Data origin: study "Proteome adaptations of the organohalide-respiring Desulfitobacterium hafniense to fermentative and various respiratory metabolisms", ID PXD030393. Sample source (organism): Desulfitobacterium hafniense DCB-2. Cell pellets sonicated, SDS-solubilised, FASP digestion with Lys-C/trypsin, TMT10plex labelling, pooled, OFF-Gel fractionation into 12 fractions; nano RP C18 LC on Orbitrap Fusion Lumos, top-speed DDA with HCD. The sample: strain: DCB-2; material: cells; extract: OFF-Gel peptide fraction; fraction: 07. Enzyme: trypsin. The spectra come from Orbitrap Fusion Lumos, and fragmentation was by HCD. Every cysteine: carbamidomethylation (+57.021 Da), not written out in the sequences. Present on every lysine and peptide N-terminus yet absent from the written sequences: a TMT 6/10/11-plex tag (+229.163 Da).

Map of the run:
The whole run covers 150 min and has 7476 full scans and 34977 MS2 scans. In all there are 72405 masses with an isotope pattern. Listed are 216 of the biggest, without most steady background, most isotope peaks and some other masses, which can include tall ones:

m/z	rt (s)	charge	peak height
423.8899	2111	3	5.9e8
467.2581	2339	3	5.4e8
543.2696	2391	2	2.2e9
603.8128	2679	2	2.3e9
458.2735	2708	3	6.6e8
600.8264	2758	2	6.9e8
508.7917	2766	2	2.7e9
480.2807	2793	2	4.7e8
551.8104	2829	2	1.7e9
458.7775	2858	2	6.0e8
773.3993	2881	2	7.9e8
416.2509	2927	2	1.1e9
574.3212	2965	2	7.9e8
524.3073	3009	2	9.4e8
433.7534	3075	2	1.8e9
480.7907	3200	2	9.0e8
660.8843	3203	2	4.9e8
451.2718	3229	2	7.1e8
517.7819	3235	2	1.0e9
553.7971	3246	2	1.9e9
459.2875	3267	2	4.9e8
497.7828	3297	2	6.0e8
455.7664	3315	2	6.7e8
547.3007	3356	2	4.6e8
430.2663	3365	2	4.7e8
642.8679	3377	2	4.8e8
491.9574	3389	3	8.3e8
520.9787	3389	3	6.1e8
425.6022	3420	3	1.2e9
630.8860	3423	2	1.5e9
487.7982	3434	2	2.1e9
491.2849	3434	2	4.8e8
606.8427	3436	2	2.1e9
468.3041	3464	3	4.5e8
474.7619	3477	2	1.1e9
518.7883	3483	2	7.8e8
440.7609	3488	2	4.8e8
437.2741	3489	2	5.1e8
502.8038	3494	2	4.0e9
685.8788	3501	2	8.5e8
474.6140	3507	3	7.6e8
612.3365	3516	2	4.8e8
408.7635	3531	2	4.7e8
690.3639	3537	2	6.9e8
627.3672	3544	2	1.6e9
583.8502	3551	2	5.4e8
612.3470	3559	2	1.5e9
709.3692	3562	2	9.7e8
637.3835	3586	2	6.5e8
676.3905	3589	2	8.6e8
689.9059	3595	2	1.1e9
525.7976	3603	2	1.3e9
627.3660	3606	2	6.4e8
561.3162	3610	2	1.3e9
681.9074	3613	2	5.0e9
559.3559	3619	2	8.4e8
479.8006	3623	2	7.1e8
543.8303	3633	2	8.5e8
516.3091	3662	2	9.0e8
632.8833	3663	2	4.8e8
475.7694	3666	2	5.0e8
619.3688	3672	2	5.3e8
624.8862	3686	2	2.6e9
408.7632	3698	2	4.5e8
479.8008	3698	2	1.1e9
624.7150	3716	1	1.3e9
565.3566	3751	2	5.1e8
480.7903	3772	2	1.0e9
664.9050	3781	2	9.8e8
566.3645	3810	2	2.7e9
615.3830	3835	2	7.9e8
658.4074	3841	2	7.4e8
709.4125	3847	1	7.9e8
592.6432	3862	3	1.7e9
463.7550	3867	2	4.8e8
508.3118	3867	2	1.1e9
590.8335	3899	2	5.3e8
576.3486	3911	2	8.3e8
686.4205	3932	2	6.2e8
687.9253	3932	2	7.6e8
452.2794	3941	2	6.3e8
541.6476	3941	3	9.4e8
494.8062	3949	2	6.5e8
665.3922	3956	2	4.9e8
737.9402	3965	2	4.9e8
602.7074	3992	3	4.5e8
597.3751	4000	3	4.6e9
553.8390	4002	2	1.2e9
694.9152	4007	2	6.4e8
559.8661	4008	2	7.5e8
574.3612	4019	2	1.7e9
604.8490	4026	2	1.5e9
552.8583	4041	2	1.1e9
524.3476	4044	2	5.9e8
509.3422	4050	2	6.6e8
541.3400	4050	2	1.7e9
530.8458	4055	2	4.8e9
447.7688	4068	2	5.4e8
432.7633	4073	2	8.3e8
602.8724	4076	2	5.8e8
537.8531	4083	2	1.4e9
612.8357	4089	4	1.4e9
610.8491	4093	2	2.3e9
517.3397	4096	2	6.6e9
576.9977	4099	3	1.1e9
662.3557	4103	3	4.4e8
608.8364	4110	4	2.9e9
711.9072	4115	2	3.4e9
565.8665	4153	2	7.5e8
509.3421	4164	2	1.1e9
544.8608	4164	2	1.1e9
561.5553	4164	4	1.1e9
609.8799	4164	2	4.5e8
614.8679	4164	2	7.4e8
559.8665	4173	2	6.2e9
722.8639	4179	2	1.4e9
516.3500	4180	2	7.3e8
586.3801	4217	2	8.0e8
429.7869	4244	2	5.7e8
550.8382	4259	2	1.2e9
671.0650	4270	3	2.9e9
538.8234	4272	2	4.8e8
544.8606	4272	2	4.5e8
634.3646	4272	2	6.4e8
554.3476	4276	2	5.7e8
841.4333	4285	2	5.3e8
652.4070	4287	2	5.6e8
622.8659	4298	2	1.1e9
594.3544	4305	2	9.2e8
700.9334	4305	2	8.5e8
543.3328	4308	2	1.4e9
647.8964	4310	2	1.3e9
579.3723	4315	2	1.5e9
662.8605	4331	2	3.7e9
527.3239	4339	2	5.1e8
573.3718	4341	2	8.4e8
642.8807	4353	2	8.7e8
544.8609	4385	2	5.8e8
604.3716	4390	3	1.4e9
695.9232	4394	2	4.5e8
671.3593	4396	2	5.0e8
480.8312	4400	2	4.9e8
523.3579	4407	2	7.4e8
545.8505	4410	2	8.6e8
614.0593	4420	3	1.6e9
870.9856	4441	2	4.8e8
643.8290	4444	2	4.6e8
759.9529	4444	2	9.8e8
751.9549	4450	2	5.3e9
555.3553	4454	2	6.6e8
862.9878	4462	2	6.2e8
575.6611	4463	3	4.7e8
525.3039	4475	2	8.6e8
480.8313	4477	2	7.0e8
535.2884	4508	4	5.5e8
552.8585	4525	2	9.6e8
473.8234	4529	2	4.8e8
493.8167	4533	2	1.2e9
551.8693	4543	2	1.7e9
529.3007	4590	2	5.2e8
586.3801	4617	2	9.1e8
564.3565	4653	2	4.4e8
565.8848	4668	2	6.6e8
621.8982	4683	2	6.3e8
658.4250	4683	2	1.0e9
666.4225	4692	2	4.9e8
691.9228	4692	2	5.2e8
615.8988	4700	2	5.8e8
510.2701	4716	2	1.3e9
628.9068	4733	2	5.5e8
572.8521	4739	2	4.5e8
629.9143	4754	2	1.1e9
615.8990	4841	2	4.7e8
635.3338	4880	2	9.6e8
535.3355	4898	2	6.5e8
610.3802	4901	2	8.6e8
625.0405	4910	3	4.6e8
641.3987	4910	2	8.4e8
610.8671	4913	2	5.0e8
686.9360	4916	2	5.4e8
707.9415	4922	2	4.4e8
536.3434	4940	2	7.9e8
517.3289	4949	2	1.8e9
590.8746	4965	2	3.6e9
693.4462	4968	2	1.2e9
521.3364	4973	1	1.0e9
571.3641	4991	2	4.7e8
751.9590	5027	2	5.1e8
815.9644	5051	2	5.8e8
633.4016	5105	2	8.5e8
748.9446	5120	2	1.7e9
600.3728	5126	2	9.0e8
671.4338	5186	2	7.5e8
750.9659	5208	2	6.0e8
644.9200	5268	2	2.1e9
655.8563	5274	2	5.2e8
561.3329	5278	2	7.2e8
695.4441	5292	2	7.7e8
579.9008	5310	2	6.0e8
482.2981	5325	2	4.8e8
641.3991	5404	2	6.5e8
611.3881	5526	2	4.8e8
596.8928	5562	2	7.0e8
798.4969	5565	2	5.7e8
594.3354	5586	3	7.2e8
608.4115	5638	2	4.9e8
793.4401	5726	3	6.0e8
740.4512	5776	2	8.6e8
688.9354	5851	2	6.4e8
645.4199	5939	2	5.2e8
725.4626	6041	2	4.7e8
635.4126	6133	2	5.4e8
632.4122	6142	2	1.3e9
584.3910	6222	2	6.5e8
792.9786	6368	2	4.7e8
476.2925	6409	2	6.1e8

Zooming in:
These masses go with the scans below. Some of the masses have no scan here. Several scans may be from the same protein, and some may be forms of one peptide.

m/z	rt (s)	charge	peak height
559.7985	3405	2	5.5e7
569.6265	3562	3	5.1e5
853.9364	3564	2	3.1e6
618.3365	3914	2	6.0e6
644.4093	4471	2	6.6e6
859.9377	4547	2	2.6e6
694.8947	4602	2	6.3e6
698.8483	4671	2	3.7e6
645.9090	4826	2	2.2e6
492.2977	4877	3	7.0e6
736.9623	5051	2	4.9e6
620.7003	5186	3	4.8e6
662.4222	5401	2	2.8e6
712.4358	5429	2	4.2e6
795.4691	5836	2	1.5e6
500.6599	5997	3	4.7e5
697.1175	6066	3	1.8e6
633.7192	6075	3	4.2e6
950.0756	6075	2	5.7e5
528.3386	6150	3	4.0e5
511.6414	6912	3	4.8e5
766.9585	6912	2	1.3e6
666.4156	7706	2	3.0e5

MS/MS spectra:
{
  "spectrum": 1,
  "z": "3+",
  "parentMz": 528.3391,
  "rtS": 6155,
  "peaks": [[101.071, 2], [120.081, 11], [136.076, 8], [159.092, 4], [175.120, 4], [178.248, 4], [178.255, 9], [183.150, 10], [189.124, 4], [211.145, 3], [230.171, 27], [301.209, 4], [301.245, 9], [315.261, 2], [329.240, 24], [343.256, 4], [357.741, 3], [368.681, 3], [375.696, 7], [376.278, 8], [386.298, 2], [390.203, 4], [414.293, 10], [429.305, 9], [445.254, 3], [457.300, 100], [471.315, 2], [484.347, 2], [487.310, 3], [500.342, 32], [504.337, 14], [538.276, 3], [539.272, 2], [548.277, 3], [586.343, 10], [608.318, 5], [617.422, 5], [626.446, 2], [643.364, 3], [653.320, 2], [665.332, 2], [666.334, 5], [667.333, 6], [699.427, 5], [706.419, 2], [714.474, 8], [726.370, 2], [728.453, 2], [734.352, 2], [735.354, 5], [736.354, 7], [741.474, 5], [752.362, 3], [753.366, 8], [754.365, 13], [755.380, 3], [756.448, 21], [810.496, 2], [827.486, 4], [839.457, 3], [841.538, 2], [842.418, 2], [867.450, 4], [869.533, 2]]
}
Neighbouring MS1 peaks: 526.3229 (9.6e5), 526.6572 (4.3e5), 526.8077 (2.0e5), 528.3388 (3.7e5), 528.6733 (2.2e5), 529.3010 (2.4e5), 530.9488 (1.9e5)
Explained peaks: y1 +K at 376.278; y2 +Q at 504.337; y3 +I at 617.422; y4 +P at 714.474; y4++ at 357.741; b1 +L at 343.256; b2 +Q at 471.315; b3 +D at 586.343; b4 +L at 699.427; b5 +G at 756.448; b6 +I at 869.533; y2-NH3 at 487.310; a1 at 315.261; a5 at 728.453; a6 at 841.538; Q immonium at 101.071; tag ion at 230.171
Proposed peptide: LQDLGIPIQK (99%)

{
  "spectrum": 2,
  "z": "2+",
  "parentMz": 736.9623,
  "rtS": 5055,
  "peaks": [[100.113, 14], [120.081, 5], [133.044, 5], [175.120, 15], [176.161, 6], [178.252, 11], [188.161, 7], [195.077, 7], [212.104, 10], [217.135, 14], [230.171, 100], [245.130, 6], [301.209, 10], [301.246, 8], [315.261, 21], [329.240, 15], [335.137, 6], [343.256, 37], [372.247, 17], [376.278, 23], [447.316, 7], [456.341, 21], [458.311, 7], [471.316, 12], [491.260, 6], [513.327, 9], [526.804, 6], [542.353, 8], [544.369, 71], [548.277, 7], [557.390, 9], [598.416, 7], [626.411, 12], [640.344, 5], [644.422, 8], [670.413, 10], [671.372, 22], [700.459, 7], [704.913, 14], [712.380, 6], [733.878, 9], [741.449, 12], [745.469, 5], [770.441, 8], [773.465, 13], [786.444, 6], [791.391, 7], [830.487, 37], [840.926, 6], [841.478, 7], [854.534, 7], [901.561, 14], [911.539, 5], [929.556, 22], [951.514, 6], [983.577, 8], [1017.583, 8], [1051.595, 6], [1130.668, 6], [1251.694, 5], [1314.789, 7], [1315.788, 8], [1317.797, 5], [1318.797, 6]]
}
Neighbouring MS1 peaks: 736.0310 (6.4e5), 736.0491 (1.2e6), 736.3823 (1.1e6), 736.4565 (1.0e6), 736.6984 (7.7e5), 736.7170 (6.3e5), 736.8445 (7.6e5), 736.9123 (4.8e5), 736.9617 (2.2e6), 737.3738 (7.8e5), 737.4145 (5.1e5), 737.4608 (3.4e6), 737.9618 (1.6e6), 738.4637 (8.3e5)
Explained peaks: y1 +K at 376.278; y2 +A at 447.316; y3 +P at 544.369; y5 +GV at 700.459; y8 +TSE at 1017.583; y9 +L at 1130.668; b1 +L at 343.256; b2 +L at 456.341; b3 +T at 557.390; b4 +S at 644.422; b5 +E at 773.465; b6 +G at 830.487; b7 +V at 929.556; b4-H2O at 626.411; b7-H2O at 911.539; a1 at 315.261; a5 at 745.469; a7 at 901.561; tag ion at 230.171
Proposed peptide: LLTSEGVPAK (99%)

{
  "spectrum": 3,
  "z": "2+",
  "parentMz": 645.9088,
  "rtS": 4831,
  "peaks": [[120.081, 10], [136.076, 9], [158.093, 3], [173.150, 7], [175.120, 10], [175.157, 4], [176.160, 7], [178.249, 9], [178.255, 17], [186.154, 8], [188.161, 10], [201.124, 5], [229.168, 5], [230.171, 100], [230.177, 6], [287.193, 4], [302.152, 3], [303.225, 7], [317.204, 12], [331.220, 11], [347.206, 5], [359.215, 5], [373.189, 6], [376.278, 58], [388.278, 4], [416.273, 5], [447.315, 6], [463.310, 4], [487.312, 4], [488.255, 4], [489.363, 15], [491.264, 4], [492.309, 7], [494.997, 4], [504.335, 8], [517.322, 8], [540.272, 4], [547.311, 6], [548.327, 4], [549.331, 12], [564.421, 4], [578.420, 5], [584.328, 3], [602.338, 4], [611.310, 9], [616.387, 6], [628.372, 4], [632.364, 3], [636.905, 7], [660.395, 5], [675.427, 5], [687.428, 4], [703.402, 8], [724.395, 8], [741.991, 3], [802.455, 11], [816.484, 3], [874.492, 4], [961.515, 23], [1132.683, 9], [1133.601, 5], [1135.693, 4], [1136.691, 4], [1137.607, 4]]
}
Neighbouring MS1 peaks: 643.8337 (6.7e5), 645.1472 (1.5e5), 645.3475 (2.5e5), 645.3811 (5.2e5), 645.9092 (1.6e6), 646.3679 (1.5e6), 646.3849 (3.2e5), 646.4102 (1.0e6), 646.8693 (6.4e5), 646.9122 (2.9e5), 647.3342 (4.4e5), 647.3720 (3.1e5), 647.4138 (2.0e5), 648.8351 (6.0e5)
Explained peaks: y1 +K at 376.278; y2 +L at 489.363; y4 +AD at 675.427; b1 +S at 317.204; b2 +V at 416.273; b3 +T at 517.322; b4 +V at 616.387; b5 +A at 687.428; b6 +D at 802.455; a2 at 388.278; precursor-H2O++ at 636.905; tag ion at 230.171
Proposed peptide: SVTVADLK (99%)

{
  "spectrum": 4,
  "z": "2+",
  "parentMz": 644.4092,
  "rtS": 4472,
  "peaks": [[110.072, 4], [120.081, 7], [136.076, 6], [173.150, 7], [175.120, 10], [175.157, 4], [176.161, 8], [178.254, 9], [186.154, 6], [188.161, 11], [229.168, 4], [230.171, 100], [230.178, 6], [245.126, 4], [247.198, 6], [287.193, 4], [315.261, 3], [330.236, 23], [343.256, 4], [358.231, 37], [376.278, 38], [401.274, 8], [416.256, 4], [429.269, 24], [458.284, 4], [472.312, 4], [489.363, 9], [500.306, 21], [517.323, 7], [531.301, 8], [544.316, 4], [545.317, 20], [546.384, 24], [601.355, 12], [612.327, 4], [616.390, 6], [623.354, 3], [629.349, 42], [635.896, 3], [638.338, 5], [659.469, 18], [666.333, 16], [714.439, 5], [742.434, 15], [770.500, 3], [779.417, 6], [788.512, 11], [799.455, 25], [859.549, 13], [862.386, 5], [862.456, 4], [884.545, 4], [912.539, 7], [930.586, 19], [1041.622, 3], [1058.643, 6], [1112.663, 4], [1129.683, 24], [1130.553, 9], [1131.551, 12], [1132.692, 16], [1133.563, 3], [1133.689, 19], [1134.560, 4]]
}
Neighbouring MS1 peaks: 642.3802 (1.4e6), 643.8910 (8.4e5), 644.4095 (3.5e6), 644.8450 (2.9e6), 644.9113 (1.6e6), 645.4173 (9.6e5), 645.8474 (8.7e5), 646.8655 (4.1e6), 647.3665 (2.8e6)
Explained peaks: y1 +K at 376.278; y2 +L at 489.363; y3 +G at 546.384; y4 +L at 659.469; y4++ at 330.236; y5 +E at 788.512; y6 +A at 859.549; y7 +A at 930.586; b1 +Q at 358.231; b2 +A at 429.269; b3 +A at 500.306; b4 +E at 629.349; b5 +L at 742.434; b6 +G at 799.455; b7 +L at 912.539; y5-H2O at 770.500; b4-NH3 at 612.327; a2 at 401.274; a3 at 472.312; a4 at 601.355; a5 at 714.439; a7 at 884.545; precursor-NH3++ at 635.896; tag ion at 230.171
Proposed peptide: QAAELGLK (99%)

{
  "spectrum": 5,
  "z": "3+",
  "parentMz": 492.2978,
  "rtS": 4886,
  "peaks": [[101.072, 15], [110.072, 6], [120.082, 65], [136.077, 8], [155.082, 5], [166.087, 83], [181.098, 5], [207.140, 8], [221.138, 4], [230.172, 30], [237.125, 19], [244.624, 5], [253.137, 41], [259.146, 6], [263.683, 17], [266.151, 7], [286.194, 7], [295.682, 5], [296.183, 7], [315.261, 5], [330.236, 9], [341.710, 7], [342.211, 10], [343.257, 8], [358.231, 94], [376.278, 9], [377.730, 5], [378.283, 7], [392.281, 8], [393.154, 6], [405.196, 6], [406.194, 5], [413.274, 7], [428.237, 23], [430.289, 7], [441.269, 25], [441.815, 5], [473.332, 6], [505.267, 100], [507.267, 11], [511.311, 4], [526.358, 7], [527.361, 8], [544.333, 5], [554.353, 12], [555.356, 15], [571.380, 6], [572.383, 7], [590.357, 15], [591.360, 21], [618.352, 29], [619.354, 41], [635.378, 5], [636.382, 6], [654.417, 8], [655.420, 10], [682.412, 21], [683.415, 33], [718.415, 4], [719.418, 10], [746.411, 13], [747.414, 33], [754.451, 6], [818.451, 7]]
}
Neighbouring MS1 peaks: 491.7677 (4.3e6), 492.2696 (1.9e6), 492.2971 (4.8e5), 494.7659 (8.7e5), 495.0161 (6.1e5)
Explained peaks: nothing assigned
Proposed peptide: unassigned

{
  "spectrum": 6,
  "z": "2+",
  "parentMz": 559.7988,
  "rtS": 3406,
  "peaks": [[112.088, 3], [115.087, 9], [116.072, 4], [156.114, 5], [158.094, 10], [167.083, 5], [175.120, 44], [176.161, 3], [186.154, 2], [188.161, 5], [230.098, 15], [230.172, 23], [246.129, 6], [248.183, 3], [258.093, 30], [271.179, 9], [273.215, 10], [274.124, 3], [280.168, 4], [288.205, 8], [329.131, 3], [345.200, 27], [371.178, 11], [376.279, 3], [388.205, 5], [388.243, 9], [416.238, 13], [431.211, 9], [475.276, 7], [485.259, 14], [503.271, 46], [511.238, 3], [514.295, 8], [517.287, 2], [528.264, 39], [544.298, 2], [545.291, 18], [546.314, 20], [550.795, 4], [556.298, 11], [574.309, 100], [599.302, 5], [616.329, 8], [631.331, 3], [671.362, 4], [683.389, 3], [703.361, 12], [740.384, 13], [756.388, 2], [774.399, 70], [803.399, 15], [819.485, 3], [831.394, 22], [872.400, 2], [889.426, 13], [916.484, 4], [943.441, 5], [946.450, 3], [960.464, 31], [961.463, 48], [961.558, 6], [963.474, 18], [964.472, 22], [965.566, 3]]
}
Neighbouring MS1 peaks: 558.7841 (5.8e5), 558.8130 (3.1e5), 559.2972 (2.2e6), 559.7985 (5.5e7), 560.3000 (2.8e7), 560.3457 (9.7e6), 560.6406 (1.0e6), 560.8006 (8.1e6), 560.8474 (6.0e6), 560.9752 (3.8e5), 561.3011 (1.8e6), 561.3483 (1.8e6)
Explained peaks: y1 +R at 175.120; y2 +L at 288.205; y4 +PC at 545.291; y5 +A at 616.329; y6 +S at 703.361; y7 +A at 774.399; b1 +D at 345.200; b2 +A at 416.238; b3 +S at 503.271; b4 +A at 574.309; b5 +P at 671.362; b6 +C at 831.394; y1-NH3 at 158.094; y2-NH3 at 271.179; y3-NH3 at 431.211; y4-NH3 at 528.264; y5-NH3 at 599.302; y7-H2O at 756.388; b3-H2O at 485.259; b4-H2O at 556.298; a2 at 388.243; a3 at 475.276; a4 at 546.314; a6 at 803.399; precursor-H2O++ at 550.795; PC-CO internal at 230.098; CL-CO internal at 246.129; PC internal at 258.093; CL internal at 274.124; APC internal at 329.131; PCL internal at 371.178; R-NH3 immonium at 112.088; tag ion at 230.172
Proposed peptide: DASAPCLR (99%)

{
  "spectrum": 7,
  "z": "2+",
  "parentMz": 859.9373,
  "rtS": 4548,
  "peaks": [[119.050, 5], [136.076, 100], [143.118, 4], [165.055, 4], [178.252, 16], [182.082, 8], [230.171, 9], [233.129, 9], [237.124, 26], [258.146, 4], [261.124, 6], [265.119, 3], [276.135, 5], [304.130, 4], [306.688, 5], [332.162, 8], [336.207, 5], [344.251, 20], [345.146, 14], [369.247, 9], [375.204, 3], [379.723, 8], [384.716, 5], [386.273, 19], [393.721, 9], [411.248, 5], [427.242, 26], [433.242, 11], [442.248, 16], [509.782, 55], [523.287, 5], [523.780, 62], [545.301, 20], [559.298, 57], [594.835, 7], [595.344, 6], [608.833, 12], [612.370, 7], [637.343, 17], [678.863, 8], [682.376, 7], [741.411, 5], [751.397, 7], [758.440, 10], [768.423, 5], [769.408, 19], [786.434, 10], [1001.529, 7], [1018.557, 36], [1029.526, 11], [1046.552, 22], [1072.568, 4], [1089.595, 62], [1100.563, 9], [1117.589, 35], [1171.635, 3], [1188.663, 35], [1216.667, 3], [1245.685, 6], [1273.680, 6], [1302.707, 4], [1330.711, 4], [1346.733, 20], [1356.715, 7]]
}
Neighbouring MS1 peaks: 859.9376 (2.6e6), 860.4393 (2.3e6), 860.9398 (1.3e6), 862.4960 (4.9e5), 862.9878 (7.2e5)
Explained peaks: y1 +Y at 182.082; y2 +Y at 345.146; b1 +R at 386.273; b3 +PE at 612.370; b5 +SS at 786.434; b6++ +P at 442.248; b7 +Y at 1046.552; b7++ at 523.780; b8 +A at 1117.589; b8++ at 559.298; b9 +V at 1216.667; b9++ at 608.833; b10 +G at 1273.680; b10++ at 637.343; b3-NH3 at 595.344; b4-NH3 at 682.376; b5-H2O at 768.423; b6-H2O++ at 433.242; b7-NH3 at 1029.526; b8-NH3 at 1100.563; b11-H2O at 1356.715; b11-H2O++ at 678.863; a5 at 758.440; a7 at 1018.557; a8 at 1089.595; a9 at 1188.663; a10 at 1245.685; PY-CO internal at 233.129; TY-CO internal at 237.124; VGT internal at 258.146; PY internal at 261.124; TY internal at 265.119; PYA internal at 332.162; Y immonium at 136.076; tag ion at 230.171
Proposed peptide: RPESSPYAVGTYY (99%)

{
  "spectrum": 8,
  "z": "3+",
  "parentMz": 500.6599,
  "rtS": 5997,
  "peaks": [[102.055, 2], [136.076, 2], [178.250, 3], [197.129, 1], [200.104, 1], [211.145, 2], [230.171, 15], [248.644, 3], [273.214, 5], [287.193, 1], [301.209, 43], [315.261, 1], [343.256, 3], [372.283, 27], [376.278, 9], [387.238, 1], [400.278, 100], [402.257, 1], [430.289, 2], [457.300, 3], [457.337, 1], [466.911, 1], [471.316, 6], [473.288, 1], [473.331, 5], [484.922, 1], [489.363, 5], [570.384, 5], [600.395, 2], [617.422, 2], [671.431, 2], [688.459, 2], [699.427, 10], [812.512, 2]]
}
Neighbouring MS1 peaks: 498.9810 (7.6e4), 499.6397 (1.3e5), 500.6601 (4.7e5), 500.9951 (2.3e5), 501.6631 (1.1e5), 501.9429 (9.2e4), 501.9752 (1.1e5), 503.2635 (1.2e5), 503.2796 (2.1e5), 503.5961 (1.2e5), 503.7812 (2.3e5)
Explained peaks: y1 +K at 376.278; y2 +L at 489.363; y3 +Q at 617.422; y4 +A at 688.459; b1 +L at 343.256; b2 +Q at 471.316; b3 +V at 570.384; b4 +E at 699.427; b5 +L at 812.512; y3-NH3 at 600.395; y4-NH3 at 671.431; a1 at 315.261; E immonium at 102.055; tag ion at 230.171
Proposed peptide: LQVELAQLK (99%)

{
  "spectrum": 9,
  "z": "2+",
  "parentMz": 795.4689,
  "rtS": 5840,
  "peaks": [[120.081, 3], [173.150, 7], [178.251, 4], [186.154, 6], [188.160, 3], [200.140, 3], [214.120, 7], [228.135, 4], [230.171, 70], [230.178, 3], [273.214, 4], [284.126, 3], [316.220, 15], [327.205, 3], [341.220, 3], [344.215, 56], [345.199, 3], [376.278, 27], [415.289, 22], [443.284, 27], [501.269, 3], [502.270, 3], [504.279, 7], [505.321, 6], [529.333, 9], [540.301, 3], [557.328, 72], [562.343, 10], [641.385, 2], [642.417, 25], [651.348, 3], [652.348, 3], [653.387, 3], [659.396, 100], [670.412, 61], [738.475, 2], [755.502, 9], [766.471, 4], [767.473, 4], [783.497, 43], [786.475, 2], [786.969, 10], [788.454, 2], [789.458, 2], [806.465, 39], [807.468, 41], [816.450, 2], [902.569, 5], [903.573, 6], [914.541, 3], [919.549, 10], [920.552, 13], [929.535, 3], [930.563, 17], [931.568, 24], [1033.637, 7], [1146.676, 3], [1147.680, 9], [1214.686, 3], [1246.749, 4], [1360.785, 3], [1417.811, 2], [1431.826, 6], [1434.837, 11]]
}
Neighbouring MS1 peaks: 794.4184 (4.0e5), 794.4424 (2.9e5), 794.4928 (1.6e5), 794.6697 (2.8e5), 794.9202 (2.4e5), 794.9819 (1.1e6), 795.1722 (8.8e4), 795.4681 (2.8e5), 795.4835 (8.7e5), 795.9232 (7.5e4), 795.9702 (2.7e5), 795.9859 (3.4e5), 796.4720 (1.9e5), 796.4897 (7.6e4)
Explained peaks: nothing assigned
Proposed peptide: unknown

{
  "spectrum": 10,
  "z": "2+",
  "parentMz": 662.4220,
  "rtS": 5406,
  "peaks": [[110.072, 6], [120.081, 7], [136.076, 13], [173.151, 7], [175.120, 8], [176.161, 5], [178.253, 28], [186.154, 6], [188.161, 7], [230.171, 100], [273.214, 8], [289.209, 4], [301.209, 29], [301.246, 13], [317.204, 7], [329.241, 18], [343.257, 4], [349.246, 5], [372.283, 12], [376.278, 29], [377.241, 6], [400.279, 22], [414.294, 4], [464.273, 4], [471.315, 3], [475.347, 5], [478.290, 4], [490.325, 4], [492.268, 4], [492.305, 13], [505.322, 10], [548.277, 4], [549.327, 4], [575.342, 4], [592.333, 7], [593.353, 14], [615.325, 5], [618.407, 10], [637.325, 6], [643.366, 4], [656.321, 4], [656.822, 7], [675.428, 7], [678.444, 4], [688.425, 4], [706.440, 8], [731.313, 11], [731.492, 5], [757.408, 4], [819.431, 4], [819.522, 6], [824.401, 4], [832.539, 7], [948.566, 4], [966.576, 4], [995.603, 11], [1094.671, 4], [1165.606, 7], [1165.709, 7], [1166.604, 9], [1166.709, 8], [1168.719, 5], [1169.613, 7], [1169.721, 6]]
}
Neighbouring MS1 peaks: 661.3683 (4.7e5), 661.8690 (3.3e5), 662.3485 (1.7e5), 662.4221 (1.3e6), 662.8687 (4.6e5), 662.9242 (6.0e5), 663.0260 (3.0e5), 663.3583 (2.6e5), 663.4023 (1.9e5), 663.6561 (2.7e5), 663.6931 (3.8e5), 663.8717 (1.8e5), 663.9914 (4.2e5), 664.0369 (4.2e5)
Explained peaks: y1 +K at 376.278; y2 +E at 505.322; y3 +I at 618.407; y4 +I at 731.492; y5 +T at 832.539; y6 +Y at 995.603; b1 +V at 329.241; b2 +Y at 492.305; b3 +T at 593.353; b4 +I at 706.440; b5 +I at 819.522; b6 +E at 948.566; b3-H2O at 575.342; b4-H2O at 688.425; a1 at 301.246; a4 at 678.444; Y immonium at 136.076; tag ion at 230.171
Proposed peptide: VYTIIEK (99%)

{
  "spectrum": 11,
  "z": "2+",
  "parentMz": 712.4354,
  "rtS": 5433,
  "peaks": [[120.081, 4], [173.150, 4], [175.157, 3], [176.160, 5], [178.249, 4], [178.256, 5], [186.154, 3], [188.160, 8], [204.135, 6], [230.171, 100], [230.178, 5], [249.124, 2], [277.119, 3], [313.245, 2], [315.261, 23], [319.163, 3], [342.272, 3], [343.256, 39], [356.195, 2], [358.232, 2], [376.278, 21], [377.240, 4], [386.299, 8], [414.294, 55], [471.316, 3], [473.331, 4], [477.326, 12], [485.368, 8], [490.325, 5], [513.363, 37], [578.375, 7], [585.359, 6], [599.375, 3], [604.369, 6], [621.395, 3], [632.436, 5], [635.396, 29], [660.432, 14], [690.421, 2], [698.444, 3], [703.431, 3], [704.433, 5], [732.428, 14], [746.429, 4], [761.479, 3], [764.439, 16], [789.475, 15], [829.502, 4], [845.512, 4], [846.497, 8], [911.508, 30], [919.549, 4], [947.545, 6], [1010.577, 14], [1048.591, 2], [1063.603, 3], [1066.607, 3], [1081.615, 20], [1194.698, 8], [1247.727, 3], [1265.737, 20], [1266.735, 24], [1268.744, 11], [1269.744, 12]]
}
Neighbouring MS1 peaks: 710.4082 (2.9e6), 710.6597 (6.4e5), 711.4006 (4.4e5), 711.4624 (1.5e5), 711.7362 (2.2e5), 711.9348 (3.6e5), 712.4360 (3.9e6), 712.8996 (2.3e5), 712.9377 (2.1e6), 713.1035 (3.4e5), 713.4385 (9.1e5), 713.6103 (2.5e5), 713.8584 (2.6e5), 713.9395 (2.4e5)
Explained peaks: y1 +K at 376.278; y2 +T at 477.326; y3 +T at 578.375; y4 +G at 635.396; y5 +E at 764.439; y6 +F at 911.508; y7 +V at 1010.577; y8 +A at 1081.615; b1 +L at 343.256; b2 +A at 414.294; b3 +V at 513.363; b4 +F at 660.432; b5 +E at 789.475; b6 +G at 846.497; b7 +T at 947.545; b8 +T at 1048.591; y5-H2O at 746.429; y8-H2O at 1063.603; a1 at 315.261; a2 at 386.299; a3 at 485.368; a4 at 632.436; a5 at 761.479; a7 at 919.549; precursor-H2O++ at 703.431; FE-CO internal at 249.124; FE internal at 277.119; F immonium at 120.081; tag ion at 230.171
Proposed peptide: LAVFEGTTK (99%)

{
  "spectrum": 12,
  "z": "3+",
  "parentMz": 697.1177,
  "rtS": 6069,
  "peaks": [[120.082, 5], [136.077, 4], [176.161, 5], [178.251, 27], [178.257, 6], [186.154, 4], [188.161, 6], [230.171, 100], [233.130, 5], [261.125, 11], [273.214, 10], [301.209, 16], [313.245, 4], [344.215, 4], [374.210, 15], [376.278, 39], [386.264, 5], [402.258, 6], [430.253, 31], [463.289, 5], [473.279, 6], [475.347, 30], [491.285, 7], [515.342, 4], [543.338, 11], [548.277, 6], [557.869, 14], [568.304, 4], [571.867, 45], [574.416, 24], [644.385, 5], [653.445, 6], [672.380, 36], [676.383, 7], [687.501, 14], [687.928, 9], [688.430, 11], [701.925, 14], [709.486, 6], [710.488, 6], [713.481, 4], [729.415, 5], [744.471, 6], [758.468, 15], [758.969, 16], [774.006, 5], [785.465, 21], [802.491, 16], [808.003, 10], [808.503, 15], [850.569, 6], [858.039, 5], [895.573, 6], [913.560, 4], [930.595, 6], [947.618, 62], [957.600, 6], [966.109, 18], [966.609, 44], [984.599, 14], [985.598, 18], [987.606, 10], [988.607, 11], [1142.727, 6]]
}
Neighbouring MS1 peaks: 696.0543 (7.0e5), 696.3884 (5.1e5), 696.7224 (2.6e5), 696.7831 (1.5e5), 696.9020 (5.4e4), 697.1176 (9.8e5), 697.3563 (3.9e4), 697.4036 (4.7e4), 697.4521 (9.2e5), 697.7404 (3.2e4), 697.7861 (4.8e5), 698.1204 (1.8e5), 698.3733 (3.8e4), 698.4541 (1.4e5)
Explained peaks: y1 +K at 376.278; y2 +V at 475.347; y3 +V at 574.416; y4 +L at 687.501; y5 +Y at 850.569; y6 +P at 947.618; y8++ +LK at 709.486; y9++ +E at 774.006; b1 +A at 301.209; b2 +E at 430.253; b3 +I at 543.338; b4 +E at 672.380; b5 +L at 785.465; b6 +K at 1142.727; b6++ at 571.867; b8++ +PY at 701.925; b9++ +L at 758.468; b10++ +V at 808.003; y6-NH3 at 930.595; a1 at 273.214; a2 at 402.258; a3 at 515.342; a4 at 644.385; PY-CO internal at 233.130; PY internal at 261.125; PYL internal at 374.210; PYLV internal at 473.279; IELK internal at 713.481; Y immonium at 136.077; tag ion at 230.171; b9++ isotope at 758.969; b10++ isotope at 808.503
Proposed peptide: AEIELKPYLVVK (99%)

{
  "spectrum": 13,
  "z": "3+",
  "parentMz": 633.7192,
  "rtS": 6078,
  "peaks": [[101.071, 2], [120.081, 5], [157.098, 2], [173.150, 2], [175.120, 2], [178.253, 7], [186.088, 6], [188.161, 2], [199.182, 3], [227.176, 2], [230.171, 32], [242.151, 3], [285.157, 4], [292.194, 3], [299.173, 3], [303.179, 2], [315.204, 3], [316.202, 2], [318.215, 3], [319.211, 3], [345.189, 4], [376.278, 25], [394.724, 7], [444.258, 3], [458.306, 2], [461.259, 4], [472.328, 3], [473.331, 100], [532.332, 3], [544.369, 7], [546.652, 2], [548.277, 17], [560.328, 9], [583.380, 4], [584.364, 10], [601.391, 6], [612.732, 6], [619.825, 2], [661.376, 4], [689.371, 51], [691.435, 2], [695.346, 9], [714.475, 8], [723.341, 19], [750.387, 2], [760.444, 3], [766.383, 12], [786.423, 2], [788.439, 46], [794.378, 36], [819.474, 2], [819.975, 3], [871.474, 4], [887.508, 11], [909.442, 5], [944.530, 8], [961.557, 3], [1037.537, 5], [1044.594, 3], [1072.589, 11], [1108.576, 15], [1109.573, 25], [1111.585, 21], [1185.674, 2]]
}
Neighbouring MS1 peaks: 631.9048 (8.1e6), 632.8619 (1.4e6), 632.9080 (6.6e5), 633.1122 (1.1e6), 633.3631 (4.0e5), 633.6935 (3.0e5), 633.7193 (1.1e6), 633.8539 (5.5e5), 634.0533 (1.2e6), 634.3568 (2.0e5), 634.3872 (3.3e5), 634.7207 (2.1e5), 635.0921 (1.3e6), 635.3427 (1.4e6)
Explained peaks: y1 +K at 376.278; y2 +P at 473.331; y3 +Q at 601.391; y4 +L at 714.475; b3 +SSG at 461.259; b4 +V at 560.328; b5 +E at 689.371; b6 +V at 788.439; b7 +V at 887.508; b8 +G at 944.530; b9 +Q at 1072.589; b10 +L at 1185.674; y3-H2O at 583.380; y3-NH3 at 584.364; a4 at 532.332; a5 at 661.376; a6 at 760.444; a9 at 1044.594; GV internal at 157.098; GQ internal at 186.088; LL-CO internal at 199.182; LL internal at 227.176; QL internal at 242.151; VGQ internal at 285.157; GQL internal at 299.173; Q immonium at 101.071; tag ion at 230.171
Proposed peptide: SSGVEVVGQLLQPK (99%)

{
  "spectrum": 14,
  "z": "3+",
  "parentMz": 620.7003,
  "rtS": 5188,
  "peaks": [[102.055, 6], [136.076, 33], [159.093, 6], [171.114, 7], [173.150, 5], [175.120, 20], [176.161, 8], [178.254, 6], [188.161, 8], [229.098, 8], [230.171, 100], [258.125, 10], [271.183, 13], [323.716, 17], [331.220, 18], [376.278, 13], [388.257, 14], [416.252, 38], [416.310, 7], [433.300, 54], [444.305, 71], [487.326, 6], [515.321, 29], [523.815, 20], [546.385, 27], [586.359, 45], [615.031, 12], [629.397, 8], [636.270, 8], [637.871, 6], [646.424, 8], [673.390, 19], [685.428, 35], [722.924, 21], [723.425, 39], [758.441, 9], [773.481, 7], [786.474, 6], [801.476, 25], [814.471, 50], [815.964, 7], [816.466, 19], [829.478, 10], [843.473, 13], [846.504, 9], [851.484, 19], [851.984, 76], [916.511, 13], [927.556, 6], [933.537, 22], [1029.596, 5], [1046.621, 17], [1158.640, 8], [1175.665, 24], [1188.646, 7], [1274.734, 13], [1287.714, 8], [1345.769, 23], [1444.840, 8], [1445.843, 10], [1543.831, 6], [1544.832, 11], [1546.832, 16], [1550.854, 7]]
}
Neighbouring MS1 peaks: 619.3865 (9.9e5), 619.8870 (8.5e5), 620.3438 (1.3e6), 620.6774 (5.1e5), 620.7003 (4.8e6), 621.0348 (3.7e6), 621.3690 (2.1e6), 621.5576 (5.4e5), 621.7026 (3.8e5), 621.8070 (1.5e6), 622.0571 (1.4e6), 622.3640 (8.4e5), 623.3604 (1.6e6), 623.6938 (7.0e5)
Explained peaks: y1 +R at 175.120; y3 +NK at 646.424; y3++ at 323.716; y5 +AE at 846.504; y6 +S at 933.537; y7 +L at 1046.621; y7++ at 523.815; y8 +E at 1175.665; y9 +V at 1274.734; y9++ at 637.871; y10 +A at 1345.769; y10++ at 673.390; y11 +V at 1444.840; y11++ at 722.924; b1 +W at 416.252; b2 +V at 515.321; b3 +A at 586.359; b4 +V at 685.428; b5 +E at 814.471; b6 +L at 927.556; y3-NH3 at 629.397; y4-NH3 at 758.441; y5-NH3 at 829.478; y6-NH3 at 916.511; y7-NH3 at 1029.596; y8-NH3 at 1158.640; a1 at 388.257; a2 at 487.326; a5 at 786.474; VA internal at 171.114; E immonium at 102.055; W immonium at 159.093; tag ion at 230.171; y11 isotope at 1445.843
Proposed peptide: WVAVELSAENKR (99%)

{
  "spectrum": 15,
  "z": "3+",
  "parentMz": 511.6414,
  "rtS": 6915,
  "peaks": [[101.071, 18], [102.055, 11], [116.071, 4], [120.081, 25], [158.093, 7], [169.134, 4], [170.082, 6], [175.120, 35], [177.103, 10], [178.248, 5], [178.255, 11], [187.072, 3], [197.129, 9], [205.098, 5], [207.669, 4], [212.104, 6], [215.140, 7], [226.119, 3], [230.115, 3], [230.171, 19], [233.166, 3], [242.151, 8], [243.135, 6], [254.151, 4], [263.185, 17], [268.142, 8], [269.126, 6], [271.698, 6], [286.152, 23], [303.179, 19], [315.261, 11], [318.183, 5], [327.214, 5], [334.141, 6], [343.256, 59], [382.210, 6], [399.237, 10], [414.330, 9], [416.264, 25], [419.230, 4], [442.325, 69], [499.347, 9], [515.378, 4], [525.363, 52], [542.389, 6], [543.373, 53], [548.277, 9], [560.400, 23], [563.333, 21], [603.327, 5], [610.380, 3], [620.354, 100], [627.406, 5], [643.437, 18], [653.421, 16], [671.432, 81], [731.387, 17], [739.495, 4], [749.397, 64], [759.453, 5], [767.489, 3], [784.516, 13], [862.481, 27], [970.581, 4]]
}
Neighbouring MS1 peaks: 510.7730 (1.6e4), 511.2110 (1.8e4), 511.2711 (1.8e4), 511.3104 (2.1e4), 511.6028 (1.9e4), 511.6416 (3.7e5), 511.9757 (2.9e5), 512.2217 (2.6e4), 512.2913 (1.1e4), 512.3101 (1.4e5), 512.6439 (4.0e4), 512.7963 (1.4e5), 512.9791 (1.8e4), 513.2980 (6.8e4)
Explained peaks: y1 +R at 175.120; y2 +Q at 303.179; y3 +L at 416.264; y4 +F at 563.333; y5 +G at 620.354; y6 +E at 749.397; y7 +L at 862.481; b1 +L at 343.256; b2 +V at 442.325; b3 +T at 543.373; b4 +Q at 671.432; b5 +L at 784.516; b7 +EG at 970.581; y1-NH3 at 158.093; y2-NH3 at 286.152; y3-NH3 at 399.237; y5-NH3 at 603.327; y6-H2O at 731.387; b3-H2O at 525.363; b4-H2O at 653.421; b5-NH3 at 767.489; a1 at 315.261; a2 at 414.330; a3 at 515.378; a4 at 643.437; GF-CO internal at 177.103; EG internal at 187.072; GF internal at 205.098; TQ-H2O internal at 212.104; LE-CO internal at 215.140; TQ internal at 230.115; QL internal at 242.151; LE internal at 243.135; GFL internal at 318.183; EGF internal at 334.141; Q immonium at 101.071; E immonium at 102.055; F immonium at 120.081; tag ion at 230.171
Proposed peptide: LVTQLEGFLQR (99%)

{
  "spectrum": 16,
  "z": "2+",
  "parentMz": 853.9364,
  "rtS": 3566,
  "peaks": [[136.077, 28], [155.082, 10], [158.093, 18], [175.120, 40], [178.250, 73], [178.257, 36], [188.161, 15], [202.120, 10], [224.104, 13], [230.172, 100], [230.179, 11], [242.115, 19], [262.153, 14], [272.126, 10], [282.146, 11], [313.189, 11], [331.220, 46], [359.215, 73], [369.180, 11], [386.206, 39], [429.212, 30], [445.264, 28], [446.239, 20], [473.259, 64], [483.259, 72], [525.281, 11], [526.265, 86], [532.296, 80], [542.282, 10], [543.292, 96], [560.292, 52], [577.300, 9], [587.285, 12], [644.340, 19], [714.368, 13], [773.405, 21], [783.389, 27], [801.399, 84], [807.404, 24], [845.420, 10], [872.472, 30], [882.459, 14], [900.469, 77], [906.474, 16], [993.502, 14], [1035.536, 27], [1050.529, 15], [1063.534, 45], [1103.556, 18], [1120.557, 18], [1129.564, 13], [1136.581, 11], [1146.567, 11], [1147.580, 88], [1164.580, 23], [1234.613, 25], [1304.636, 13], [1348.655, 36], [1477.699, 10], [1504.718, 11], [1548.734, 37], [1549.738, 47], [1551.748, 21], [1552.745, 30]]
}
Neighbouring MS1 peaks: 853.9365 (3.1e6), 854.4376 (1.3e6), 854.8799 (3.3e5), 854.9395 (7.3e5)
Explained peaks: y1 +R at 175.120; y2 +S at 262.153; y4 +PS at 446.239; y5 +P at 543.292; y6 +T at 644.340; y7 +Y at 807.404; y8 +V at 906.474; y9 +S at 993.502; y10 +G at 1050.529; y11 +P at 1147.580; y12 +S at 1234.613; y13 +N at 1348.655; b1 +E at 359.215; b2 +N at 473.259; b3 +S at 560.292; b5 +PG at 714.368; b6 +S at 801.399; b7 +V at 900.469; b8 +Y at 1063.534; b9 +T at 1164.580; y1-NH3 at 158.093; y4-NH3 at 429.212; y5-H2O at 525.281; y5-NH3 at 526.265; y11-H2O at 1129.564; b3-H2O at 542.282; b6-H2O at 783.389; b7-H2O at 882.459; b9-H2O at 1146.567; a1 at 331.220; a2 at 445.264; a3 at 532.296; a6 at 773.405; a7 at 872.472; a8 at 1035.536; a9 at 1136.581; precursor-NH3++ at 845.420; PG internal at 155.082; SPG-H2O internal at 224.104; SPG internal at 242.115; PSS internal at 272.126; PPS internal at 282.146; PPSS internal at 369.180; Y immonium at 136.077; tag ion at 230.172
Proposed peptide: ENSPGSVYTPPSSR (99%)

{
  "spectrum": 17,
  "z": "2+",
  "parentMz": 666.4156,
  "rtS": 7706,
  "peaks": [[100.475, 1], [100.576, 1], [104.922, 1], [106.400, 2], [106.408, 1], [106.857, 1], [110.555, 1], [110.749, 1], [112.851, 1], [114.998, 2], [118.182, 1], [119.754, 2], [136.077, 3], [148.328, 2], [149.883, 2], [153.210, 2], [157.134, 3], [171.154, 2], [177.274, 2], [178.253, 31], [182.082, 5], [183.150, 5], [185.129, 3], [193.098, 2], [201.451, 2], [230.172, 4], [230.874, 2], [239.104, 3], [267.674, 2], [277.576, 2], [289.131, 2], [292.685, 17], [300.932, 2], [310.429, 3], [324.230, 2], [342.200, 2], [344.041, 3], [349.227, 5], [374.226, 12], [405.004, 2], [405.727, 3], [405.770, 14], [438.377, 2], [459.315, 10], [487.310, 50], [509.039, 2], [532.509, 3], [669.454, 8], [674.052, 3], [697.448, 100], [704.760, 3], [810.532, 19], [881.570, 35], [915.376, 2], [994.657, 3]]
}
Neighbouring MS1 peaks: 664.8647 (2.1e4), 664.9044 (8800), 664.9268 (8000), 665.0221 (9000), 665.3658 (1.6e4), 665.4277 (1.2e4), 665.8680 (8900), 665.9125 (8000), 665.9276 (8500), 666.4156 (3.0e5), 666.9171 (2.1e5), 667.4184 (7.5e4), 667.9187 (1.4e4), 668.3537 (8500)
Explained peaks: y1 +Y at 182.082; y2 +G at 239.104; b2 +SG at 374.226; b3 +I at 487.310; b5 +PL at 697.448; b6 +I at 810.532; b7 +A at 881.570; b8 +L at 994.657; a3 at 459.315; a5 at 669.454; IA-CO internal at 157.134; IA internal at 185.129; IPL internal at 324.230; Y immonium at 136.077; tag ion at 230.172
Proposed peptide: SGIPLIALVGY (99%)

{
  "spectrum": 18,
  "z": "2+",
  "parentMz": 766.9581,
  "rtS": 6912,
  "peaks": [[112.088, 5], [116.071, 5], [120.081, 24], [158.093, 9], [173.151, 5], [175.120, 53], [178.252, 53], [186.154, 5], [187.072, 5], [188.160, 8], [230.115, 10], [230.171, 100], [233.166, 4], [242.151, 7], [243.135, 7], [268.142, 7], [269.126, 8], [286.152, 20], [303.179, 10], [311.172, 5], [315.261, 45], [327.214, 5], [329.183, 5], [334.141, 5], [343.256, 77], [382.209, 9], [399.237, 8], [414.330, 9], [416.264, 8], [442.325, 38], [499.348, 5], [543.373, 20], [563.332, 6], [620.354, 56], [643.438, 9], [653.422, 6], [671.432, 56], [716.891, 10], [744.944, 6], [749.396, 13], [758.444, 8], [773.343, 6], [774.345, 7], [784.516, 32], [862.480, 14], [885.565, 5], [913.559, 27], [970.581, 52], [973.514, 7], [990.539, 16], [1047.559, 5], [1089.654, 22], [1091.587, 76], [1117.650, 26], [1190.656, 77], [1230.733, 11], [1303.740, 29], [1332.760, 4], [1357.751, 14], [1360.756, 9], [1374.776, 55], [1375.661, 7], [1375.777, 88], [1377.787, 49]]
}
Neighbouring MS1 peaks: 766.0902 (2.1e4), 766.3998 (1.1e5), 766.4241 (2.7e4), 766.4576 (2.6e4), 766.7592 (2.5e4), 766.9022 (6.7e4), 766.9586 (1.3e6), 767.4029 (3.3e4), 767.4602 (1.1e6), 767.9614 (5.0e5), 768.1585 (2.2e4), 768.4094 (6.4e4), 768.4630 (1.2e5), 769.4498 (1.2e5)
The same neutral mass as scan 15, in a different charge state and at about the same time. Shared peaks include that scan's b7, y1, y2, y3, y4, y5, y6 and y7.
Explained peaks: y1 +R at 175.120; y2 +Q at 303.179; y3 +L at 416.264; y4 +F at 563.332; y5 +G at 620.354; y6 +E at 749.396; y7 +L at 862.480; y8 +Q at 990.539; y9 +T at 1091.587; y10 +V at 1190.656; b1 +L at 343.256; b2 +V at 442.325; b3 +T at 543.373; b4 +Q at 671.432; b5 +L at 784.516; b6 +E at 913.559; b7 +G at 970.581; b8 +F at 1117.650; b9 +L at 1230.733; y1-NH3 at 158.093; y2-NH3 at 286.152; y3-NH3 at 399.237; y8-NH3 at 973.514; b4-H2O at 653.422; a1 at 315.261; a2 at 414.330; a4 at 643.438; a6 at 885.565; a8 at 1089.654; precursor-NH3++ at 758.444; EG internal at 187.072; TQ internal at 230.115; QL internal at 242.151; LE internal at 243.135; VTQ-H2O internal at 311.172; VTQ internal at 329.183; EGF internal at 334.141; R-NH3 immonium at 112.088; F immonium at 120.081; tag ion at 230.171
Proposed peptide: LVTQLEGFLQR (99%)

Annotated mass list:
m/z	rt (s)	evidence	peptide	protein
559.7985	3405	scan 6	DASAPCLR	dTDP-4-dehydrorhamnose 3,5-epimerase (B8FVS1)
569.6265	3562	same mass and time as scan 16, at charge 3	ENSPGSVYTPPSSR	Peptidase U62 modulator of DNA gyrase (B8FT80)
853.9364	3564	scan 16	ENSPGSVYTPPSSR	Peptidase U62 modulator of DNA gyrase (B8FT80)
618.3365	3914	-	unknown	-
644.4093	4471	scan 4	QAAELGLK	PHP domain protein (B8G061)
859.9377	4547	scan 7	RPESSPYAVGTYY	Radical SAM domain protein (B8G0H7)
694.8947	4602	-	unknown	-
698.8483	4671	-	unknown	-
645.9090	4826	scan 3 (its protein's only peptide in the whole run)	SVTVADLK	Metal dependent phosphohydrolase (B8FQU9) (rests on one peptide)
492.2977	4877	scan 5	unknown	-
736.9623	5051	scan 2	LLTSEGVPAK	Peptidase U62 modulator of DNA gyrase (B8FT80)
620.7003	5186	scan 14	WVAVELSAENKR	dTDP-4-dehydrorhamnose 3,5-epimerase (B8FVS1)
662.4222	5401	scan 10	VYTIIEK	PHP domain protein (B8G061)
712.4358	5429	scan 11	LAVFEGTTK	Putative transcriptional regulator (B8FXU7)
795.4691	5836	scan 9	unknown	-
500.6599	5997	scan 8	LQVELAQLK	hflX
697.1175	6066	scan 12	AEIELKPYLVVK	Peptidase U62 modulator of DNA gyrase (B8FT80)
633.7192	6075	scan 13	SSGVEVVGQLLQPK	hflX
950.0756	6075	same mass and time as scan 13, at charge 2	SSGVEVVGQLLQPK	hflX
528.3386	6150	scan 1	LQDLGIPIQK	PHP domain protein (B8G061)
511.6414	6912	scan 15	LVTQLEGFLQR	Peptidase U62 modulator of DNA gyrase (B8FT80)
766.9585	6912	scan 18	LVTQLEGFLQR	Peptidase U62 modulator of DNA gyrase (B8FT80)
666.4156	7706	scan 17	SGIPLIALVGY	hflX

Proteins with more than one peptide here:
- Scans 1, 4 and 10: 3 peptides of PHP domain protein (Dhaf_3099, B8G061). These scans cover residues 32-39 and 110-126 of its 286 residues.
- Scans 2, 12, 15, 16 and 18: 4 peptides of Peptidase U62 modulator of DNA gyrase (Dhaf_4087, B8FT80). These scans cover residues 3-13, 44-57, 297-306 and 423-434 of its 440 residues.
- Scans 6 and 14: 2 peptides of dTDP-4-dehydrorhamnose 3,5-epimerase (Dhaf_4471, B8FVS1). These scans cover residues 98-109 and 168-175 of its 186 residues.
- Scans 8, 13 and 17: 3 peptides of GTPase HflX (hflX, B8FWD8). These scans cover residues 200-213, 286-294 and 359-369 of its 530 residues.